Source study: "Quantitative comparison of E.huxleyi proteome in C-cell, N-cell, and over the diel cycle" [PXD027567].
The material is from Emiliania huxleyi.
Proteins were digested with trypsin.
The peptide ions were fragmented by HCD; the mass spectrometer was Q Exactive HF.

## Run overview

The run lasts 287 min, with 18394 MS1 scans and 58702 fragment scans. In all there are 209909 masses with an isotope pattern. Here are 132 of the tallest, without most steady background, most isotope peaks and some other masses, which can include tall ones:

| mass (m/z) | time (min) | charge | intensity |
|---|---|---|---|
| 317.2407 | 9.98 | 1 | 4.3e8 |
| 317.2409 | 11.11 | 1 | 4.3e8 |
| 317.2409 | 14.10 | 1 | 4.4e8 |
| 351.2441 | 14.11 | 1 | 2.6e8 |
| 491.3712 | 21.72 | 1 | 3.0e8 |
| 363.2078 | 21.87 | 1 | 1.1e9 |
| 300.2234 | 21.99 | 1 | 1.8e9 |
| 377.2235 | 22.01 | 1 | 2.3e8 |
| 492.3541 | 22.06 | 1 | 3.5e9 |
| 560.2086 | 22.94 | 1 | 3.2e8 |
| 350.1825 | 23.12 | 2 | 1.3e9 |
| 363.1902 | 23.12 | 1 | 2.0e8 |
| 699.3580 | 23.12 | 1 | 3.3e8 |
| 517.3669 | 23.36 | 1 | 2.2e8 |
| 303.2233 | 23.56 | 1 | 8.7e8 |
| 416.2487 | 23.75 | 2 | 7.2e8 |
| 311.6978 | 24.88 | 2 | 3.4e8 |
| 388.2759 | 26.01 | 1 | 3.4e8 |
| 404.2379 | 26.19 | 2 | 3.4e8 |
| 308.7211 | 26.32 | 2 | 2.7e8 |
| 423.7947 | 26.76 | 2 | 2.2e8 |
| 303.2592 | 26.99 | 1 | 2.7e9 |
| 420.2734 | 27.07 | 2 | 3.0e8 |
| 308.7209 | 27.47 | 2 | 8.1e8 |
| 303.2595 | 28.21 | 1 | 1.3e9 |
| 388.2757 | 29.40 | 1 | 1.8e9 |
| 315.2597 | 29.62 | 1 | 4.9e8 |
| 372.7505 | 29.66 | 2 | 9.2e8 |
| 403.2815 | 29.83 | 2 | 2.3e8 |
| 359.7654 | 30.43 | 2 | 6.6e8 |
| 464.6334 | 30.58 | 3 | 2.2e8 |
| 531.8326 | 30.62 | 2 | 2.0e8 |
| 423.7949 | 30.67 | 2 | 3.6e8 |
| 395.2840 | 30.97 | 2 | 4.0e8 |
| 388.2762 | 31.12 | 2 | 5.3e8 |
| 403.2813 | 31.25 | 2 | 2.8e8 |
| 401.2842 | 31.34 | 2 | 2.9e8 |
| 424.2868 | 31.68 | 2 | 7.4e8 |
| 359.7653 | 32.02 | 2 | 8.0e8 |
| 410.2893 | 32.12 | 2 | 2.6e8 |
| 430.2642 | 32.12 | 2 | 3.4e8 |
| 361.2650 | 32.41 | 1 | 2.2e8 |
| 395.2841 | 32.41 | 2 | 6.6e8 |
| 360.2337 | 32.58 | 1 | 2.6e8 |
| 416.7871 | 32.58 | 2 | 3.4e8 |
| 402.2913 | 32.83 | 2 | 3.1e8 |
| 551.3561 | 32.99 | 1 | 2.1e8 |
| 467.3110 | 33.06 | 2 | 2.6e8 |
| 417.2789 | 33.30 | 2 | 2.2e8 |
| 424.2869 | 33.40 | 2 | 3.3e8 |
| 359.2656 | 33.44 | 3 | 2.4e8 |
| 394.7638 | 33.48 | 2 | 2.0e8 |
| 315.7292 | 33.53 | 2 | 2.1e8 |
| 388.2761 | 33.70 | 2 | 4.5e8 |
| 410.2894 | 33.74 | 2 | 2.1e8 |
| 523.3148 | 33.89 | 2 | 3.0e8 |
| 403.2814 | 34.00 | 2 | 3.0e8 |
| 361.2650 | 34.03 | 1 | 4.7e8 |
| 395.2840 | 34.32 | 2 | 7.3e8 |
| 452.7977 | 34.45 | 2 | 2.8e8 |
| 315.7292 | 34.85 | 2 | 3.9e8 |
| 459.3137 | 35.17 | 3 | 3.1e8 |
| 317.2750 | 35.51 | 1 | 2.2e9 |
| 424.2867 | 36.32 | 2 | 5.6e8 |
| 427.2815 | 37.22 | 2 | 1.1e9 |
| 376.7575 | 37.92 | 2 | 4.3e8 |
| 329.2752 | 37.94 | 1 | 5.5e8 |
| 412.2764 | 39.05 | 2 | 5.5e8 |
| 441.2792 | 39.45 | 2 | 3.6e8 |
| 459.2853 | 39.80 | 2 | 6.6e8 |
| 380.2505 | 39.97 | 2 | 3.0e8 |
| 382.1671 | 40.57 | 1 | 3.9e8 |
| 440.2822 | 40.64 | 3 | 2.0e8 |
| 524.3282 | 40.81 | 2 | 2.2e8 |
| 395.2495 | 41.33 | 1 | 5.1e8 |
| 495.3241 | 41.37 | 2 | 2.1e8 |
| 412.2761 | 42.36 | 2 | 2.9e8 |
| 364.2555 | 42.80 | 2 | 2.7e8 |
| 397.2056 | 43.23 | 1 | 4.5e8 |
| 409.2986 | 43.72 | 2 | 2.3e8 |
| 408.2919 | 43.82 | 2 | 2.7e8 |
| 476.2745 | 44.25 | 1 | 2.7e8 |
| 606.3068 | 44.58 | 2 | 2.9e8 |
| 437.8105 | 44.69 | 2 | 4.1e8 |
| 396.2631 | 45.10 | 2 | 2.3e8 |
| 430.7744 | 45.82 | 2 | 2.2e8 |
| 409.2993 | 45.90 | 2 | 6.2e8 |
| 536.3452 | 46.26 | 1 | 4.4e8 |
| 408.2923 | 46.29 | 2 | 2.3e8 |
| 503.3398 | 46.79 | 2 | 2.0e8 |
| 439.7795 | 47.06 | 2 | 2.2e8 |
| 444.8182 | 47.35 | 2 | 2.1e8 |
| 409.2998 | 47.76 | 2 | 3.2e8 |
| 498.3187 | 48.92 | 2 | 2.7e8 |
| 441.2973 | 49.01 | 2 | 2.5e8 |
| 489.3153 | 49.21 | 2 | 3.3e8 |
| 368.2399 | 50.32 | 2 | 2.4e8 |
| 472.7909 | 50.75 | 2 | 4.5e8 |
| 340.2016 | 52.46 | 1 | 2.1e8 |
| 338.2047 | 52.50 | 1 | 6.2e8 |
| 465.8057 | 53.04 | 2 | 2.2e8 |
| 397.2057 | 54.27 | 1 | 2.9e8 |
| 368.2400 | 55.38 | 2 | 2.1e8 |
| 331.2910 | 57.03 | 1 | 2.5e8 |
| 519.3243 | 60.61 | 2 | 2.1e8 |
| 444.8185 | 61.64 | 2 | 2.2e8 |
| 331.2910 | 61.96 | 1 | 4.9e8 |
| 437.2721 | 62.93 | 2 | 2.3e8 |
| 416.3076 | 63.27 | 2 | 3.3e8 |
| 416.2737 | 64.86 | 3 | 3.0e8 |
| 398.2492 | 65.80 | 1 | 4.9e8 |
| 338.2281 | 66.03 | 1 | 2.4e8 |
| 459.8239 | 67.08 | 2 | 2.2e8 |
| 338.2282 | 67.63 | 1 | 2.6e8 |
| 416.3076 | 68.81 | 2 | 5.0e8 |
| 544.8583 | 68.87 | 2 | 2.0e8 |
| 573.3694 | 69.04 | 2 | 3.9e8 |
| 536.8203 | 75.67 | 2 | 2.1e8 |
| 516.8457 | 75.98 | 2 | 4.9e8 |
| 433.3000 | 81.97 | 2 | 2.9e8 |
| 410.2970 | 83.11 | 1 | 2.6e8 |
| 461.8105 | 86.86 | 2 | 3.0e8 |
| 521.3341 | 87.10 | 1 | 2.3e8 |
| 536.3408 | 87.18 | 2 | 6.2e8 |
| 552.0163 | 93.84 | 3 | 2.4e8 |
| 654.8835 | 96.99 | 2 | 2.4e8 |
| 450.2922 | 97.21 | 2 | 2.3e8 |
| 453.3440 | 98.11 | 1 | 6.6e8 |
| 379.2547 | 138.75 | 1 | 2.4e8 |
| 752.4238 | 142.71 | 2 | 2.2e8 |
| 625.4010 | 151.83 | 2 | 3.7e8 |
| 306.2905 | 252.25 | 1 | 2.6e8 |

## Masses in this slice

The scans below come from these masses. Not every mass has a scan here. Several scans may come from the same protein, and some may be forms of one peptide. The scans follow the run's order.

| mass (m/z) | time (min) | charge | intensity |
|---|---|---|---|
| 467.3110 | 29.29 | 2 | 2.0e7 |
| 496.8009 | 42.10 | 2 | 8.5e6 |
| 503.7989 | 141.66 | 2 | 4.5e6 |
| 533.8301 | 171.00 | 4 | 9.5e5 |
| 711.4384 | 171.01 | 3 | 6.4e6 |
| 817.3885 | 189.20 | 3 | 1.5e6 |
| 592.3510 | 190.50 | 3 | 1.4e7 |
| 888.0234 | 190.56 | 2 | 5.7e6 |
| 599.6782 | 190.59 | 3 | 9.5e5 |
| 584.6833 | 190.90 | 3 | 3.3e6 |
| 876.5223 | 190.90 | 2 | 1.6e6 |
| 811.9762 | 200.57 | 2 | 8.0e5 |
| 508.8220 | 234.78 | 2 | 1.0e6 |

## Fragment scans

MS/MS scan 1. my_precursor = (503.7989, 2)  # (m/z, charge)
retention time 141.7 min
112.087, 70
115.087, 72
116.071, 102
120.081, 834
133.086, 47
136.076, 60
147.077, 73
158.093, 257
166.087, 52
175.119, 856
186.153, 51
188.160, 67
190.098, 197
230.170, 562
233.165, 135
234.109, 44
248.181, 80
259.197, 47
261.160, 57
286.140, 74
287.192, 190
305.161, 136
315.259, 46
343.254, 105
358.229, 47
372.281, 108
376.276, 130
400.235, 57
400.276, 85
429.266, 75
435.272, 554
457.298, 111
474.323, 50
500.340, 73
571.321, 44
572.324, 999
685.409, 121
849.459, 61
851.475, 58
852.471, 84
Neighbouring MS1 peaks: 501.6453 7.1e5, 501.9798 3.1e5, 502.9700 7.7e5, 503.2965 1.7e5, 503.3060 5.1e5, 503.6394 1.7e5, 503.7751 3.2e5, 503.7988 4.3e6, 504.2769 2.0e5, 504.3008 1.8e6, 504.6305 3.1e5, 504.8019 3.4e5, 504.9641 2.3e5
Annotation: y1 at 175.119, y3 at 435.272, b1 at 287.192, b2 at 400.276, b3 at 457.298, b4 at 572.324, b5 at 685.409, y1-NH3 at 158.093, y2-NH3 at 305.161, a1 at 259.197, a2 at 372.281, int LF-CO at 233.165, int LF at 261.160, int IGD at 286.140, Imm-R-NH3 at 112.087, Imm-F at 120.081, intact tag at 230.170
Candidates, best first:
1. (+229.16)-GIGDLFR: 0.99

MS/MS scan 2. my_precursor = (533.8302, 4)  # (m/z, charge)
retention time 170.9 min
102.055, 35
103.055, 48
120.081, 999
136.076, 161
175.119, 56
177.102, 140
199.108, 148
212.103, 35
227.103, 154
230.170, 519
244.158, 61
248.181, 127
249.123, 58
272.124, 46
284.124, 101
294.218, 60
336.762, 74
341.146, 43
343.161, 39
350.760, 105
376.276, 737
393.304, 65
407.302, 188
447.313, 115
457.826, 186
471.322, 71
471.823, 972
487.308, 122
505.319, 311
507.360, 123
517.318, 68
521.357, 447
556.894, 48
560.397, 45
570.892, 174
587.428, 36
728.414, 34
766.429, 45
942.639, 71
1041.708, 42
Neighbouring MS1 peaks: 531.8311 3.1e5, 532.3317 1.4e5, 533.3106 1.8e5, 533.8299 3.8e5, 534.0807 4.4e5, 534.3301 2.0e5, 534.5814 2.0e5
Annotation: y1 at 376.276, y2 at 505.319, y5 at 766.429, b1 at 587.428, b1++ at 294.218, b2++ at 350.760, b3++ at 407.302, b4 at 942.639, b4++ at 471.823, b5 at 1041.708, b5++ at 521.357, b6++ at 570.892, y2-H2O at 487.308, y2-H2O++ at 244.158, int PE-CO at 199.108, int PE at 227.103, int PEG at 284.124, int PEGG at 341.146, Imm-E at 102.055, Imm-F at 120.081, intact tag at 230.170
Candidates, best first:
1. (+229.16)-K(+229.16)ILEVVPEGGFEK(+229.16): 0.99

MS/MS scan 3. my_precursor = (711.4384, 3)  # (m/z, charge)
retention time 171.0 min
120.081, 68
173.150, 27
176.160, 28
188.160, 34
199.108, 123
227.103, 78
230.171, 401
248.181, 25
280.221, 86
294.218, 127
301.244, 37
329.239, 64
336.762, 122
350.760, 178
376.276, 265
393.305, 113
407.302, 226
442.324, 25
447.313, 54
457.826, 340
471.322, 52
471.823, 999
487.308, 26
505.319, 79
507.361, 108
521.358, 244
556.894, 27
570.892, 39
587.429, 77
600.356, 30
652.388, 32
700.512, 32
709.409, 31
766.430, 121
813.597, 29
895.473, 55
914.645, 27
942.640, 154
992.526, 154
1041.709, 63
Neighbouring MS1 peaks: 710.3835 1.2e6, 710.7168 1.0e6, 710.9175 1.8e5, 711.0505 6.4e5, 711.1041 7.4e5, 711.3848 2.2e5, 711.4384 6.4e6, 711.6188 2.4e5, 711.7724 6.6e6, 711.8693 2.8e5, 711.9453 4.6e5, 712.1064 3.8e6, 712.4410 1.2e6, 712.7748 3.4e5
Same neutral mass as scan 2, at another charge and at about the same time. The peaks in common include that scan's b4, b4++, b5, b5++, b6++, y1, y2 and y5.
Annotation: y1 at 376.276, y2 at 505.319, y3 at 652.388, y4 at 709.409, y5 at 766.430, y6 at 895.473, y7 at 992.526, b1 at 587.429, b1++ at 294.218, b2 at 700.512, b2++ at 350.760, b3 at 813.597, b3++ at 407.302, b4 at 942.640, b4++ at 471.823, b5 at 1041.709, b5++ at 521.358, b6++ at 570.892, y2-H2O at 487.308, a4 at 914.645, int PE-CO at 199.108, int PE at 227.103, Imm-F at 120.081, intact tag at 230.171
Candidates, best first:
1. (+229.16)-K(+229.16)ILEVVPEGGFEK(+229.16): 0.99

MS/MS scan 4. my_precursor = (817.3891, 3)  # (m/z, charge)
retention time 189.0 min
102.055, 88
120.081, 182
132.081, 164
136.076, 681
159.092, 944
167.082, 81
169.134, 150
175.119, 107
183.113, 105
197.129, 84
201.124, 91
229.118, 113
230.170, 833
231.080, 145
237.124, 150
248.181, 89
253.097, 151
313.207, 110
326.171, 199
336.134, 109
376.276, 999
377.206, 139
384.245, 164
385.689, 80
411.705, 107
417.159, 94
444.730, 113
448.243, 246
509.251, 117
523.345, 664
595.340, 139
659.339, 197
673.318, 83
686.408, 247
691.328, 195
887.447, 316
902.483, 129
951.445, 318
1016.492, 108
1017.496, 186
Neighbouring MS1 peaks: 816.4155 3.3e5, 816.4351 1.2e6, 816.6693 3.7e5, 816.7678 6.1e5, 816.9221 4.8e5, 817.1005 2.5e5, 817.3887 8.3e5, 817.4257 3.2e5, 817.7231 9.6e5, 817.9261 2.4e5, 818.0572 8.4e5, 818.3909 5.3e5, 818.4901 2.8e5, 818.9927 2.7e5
Annotation: y1 at 376.276, y2 at 523.345, y3 at 686.408, y5 at 902.483, b1 at 377.206, b2 at 448.243, b4 at 659.339, b6 at 951.445, b2-CH4SO at 384.245, b4-CH4SO at 595.340, b6-CH4SO at 887.447, Imm-E at 102.055, Imm-F at 120.081, Imm-Y at 136.076, Imm-W at 159.092, intact tag at 230.170
Candidates, best first:
1. (+229.16)-M(+15.99)APNYEWM(+15.99)TYSEYFK(+229.16): 0.99

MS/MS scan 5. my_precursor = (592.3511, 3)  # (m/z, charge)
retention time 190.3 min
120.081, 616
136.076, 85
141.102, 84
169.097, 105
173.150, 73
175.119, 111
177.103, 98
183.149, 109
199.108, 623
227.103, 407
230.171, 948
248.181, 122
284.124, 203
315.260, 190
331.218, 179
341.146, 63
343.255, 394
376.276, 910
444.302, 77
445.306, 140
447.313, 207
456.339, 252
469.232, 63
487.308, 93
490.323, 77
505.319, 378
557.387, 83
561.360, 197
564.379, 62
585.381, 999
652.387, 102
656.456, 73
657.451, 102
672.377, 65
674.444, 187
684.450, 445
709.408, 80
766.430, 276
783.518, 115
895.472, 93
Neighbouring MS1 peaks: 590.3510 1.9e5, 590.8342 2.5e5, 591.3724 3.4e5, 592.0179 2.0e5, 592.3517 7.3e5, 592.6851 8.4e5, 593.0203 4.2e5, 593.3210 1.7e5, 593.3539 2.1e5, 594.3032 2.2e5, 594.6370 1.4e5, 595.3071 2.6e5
Relative to scan 2, the neutral mass is about 357.26 Da lighter. Recurring here: that scan's y1, y2 and y5. Moved by the same mass: scan 2's b4 to 585.381 (b3 here), b5 to 684.450 (b4 here).
Annotation: y1 at 376.276, y2 at 505.319, y3 at 652.387, y4 at 709.408, y5 at 766.430, y6 at 895.472, b1 at 343.255, b2 at 456.339, b3 at 585.381, b4 at 684.450, b5 at 783.518, y2-H2O at 487.308, a1 at 315.260, a3 at 557.387, a4 at 656.456, int PE-CO at 199.108, int PE at 227.103, int PEG at 284.124, int PEGG at 341.146, Imm-F at 120.081, intact tag at 230.171
Candidates, best first:
1. (+229.16)-ILEVVPEGGFEK(+229.16): 0.99

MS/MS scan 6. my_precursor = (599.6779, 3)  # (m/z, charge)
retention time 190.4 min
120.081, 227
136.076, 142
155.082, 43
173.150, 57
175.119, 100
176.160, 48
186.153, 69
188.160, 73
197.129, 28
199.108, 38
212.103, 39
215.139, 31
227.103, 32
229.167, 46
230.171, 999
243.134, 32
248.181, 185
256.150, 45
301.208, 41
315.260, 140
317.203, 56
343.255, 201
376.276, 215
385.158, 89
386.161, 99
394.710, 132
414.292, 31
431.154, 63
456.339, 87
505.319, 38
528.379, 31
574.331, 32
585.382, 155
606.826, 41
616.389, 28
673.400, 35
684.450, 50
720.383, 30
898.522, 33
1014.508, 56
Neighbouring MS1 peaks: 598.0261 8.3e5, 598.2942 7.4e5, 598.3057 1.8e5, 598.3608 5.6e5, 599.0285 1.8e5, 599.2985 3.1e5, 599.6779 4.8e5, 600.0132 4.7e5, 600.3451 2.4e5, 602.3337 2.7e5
Compared with scan 5, the neutral mass is about 21.98 Da heavier. Recurring here: that scan's b1, b2, b3, b4 and y1.
Annotation: y1 at 376.276, y5++ at 394.710, y7 at 1014.508, y9++ at 606.826, b1 at 343.255, b2 at 456.339, b3 at 585.382, b4 at 684.450, a1 at 315.260, Imm-F at 120.081, intact tag at 230.171
Candidates, best first:
1. (+229.16)-ILEVVPEGGFEK(+229.16), carrying a sodium ion in place of a proton (+21.982 Da) at an undetermined site: 0.90

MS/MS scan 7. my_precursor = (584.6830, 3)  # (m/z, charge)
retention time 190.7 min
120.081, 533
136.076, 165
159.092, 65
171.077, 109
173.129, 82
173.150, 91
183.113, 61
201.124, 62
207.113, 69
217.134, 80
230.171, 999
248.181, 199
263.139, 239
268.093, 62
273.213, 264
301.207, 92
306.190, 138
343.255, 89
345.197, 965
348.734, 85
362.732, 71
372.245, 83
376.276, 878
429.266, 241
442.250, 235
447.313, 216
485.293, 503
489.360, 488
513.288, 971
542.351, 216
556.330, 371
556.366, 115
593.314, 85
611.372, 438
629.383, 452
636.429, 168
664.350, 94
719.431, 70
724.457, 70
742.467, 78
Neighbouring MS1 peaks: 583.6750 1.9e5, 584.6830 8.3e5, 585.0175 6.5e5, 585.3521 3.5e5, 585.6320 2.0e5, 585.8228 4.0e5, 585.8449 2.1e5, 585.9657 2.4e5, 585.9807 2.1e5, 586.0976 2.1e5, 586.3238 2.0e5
Annotation: y1 at 376.276, y2 at 489.360, y3 at 636.429, b1 at 301.207, b2 at 372.245, b3 at 429.266, b4 at 542.351, b5 at 629.383, b6 at 742.467, b5-H2O at 611.372, b6-H2O at 724.457, a1 at 273.213, Imm-F at 120.081, intact tag at 230.171
Candidates, best first:
1. (+229.16)-AAGLSLADTSFLK(+229.16): 0.99

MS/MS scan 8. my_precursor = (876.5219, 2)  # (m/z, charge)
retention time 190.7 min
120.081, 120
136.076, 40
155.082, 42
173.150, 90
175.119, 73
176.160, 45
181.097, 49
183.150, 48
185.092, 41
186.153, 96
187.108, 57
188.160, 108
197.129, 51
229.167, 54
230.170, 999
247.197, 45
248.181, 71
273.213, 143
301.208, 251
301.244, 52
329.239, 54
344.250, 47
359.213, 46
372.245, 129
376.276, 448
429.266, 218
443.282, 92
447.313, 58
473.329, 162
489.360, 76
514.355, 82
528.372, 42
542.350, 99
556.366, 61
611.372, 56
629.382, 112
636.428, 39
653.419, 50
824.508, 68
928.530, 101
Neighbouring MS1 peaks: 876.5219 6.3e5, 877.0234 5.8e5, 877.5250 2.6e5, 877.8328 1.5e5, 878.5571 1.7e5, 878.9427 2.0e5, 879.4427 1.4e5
The same neutral mass as scan 7, in a different charge state and at about the same time. Shared peaks include that scan's b1, b2, b3, b4, b5, y1, y2 and y3.
Annotation: y1 at 376.276, y2 at 489.360, y3 at 636.428, y5 at 824.508, b1 at 301.208, b2 at 372.245, b3 at 429.266, b4 at 542.350, b5 at 629.382, b8 at 928.530, b5-H2O at 611.372, a1 at 273.213, a2 at 344.250, a4 at 514.355, Imm-F at 120.081, intact tag at 230.170
Candidates, best first:
1. (+229.16)-AAGLSLADTSFLK(+229.16): 0.99

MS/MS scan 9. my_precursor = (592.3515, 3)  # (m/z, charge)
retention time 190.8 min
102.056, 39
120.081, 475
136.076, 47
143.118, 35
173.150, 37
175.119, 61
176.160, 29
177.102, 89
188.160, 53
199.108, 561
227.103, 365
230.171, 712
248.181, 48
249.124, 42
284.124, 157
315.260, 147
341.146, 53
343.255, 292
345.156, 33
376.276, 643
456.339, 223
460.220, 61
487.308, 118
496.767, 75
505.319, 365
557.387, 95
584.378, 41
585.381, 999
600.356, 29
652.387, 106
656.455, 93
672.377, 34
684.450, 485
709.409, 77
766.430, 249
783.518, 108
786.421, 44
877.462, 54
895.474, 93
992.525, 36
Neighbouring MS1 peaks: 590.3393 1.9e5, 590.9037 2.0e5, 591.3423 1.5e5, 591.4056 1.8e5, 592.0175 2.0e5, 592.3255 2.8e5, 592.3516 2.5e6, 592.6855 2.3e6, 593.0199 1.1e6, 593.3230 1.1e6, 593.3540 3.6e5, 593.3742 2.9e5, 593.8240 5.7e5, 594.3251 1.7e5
The same precursor as scan 5. Shared peaks include that scan's b4, b5, y1, y2, y3, y4, y5 and y6.
Annotation: y1 at 376.276, y2 at 505.319, y3 at 652.387, y4 at 709.409, y5 at 766.430, y6 at 895.474, y7 at 992.525, y7++ at 496.767, b1 at 343.255, b2 at 456.339, b3 at 585.381, b4 at 684.450, b5 at 783.518, y2-H2O at 487.308, y6-H2O at 877.462, a1 at 315.260, a3 at 557.387, a4 at 656.455, int PE-CO at 199.108, int PE at 227.103, int PEG at 284.124, int PEGG at 341.146, Imm-E at 102.056, Imm-F at 120.081, intact tag at 230.171
Candidates, best first:
1. (+229.16)-ILEVVPEGGFEK(+229.16): 0.99

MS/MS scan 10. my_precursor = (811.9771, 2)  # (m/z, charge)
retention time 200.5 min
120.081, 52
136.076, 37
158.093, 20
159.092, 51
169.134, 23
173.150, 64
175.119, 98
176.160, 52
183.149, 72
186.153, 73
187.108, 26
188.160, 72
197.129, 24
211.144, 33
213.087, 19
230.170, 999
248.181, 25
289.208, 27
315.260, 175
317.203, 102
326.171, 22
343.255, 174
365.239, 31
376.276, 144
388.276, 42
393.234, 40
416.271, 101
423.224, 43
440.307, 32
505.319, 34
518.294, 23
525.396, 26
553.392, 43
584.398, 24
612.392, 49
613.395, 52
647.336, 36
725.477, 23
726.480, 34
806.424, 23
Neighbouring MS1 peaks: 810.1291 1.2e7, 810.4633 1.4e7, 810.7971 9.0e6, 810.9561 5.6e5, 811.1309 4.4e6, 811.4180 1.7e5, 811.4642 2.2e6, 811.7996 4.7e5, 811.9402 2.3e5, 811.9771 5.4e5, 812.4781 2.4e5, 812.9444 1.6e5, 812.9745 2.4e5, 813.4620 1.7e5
Annotation: y1 at 175.119, y4 at 518.294, y5 at 647.336, b1 at 343.255, b2 at 440.307, b3 at 553.392, y1-NH3 at 158.093, a1 at 315.260, a3 at 525.396, int PLD at 326.171, int PPLD at 423.224, intact tag at 230.170
Candidates, best first:
1. (+229.16)-LPIPPLDETLER selected as M+1: 0.99

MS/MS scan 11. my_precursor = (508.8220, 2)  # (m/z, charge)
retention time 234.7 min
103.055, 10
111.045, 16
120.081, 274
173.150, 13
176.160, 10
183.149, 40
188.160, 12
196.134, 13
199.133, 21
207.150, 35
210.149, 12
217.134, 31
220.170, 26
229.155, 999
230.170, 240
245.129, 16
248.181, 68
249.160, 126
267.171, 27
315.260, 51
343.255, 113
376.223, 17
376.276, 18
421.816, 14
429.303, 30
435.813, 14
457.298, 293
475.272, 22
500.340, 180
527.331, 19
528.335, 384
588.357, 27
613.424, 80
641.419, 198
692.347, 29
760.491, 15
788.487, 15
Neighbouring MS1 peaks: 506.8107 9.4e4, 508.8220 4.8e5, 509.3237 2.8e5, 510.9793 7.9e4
Annotation: y2 at 229.155, y3 at 376.223, b1 at 343.255, b2 at 457.298, b3 at 528.335, b4 at 641.419, b5 at 788.487, a1 at 315.260, a2 at 429.303, a3 at 500.340, a4 at 613.424, a5 at 760.491, int FP-CO at 217.134, int FP at 245.129, Imm-F at 120.081, intact tag at 230.170
Candidates, best first:
1. (+229.16)-LNALFPL: 0.90

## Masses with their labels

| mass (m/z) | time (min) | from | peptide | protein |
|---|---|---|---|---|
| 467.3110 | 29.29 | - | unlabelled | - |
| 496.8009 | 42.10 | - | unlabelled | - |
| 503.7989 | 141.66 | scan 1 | (+229.16)-GIGDLFR | Uncharacterized protein (A0A7S3U295) |
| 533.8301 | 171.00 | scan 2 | (+229.16)-K(+229.16)ILEVVPEGGFEK(+229.16) | AMP-dependent synthetase/ligase domain-containing protein (R1BZG5) |
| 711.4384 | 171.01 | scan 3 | (+229.16)-K(+229.16)ILEVVPEGGFEK(+229.16) | AMP-dependent synthetase/ligase domain-containing protein (R1BZG5) |
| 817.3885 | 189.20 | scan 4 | (+229.16)-M(+15.99)APNYEWM(+15.99)TYSEYFK(+229.16) | AMP-dependent synthetase/ligase domain-containing protein (R1BZG5) |
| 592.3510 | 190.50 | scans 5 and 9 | (+229.16)-ILEVVPEGGFEK(+229.16) | AMP-dependent synthetase/ligase domain-containing protein (R1BZG5) |
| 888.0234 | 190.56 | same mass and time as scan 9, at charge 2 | (+229.16)-ILEVVPEGGFEK(+229.16) | AMP-dependent synthetase/ligase domain-containing protein (R1BZG5) |
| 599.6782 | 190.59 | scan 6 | (+229.16)-ILEVVPEGGFEK(+229.16) and a sodium ion in place of a proton (+21.982 Da), position not fixed by the fragments | AMP-dependent synthetase/ligase domain-containing protein (R1BZG5) |
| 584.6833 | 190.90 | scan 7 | (+229.16)-AAGLSLADTSFLK(+229.16) | Uncharacterized protein (A0A7S3U295) |
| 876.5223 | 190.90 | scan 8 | (+229.16)-AAGLSLADTSFLK(+229.16) | Uncharacterized protein (A0A7S3U295) |
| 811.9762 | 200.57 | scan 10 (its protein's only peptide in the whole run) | (+229.16)-LPIPPLDETLER selected as M+1 | Choline/carnitine acyltransferase domain-containing protein (R1B4A6) (rests on one peptide) |
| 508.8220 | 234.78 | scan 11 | (+229.16)-LNALFPL | Uncharacterized protein (A0A7S3U295) |

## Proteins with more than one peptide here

- Scans 1, 7, 8 and 11: 3 peptides of Uncharacterized protein (EHUX00137_LOCUS47970, A0A7S3U295). These scans cover residues 25-51 of its 232 residues.
- Scans 2, 3, 4, 5, 6 and 9: 3 peptides of AMP-dependent synthetase/ligase domain-containing protein (EMIHUDRAFT_459357, R1BZG5). These scans cover residues 51-63 and 66-80 of its 573 residues.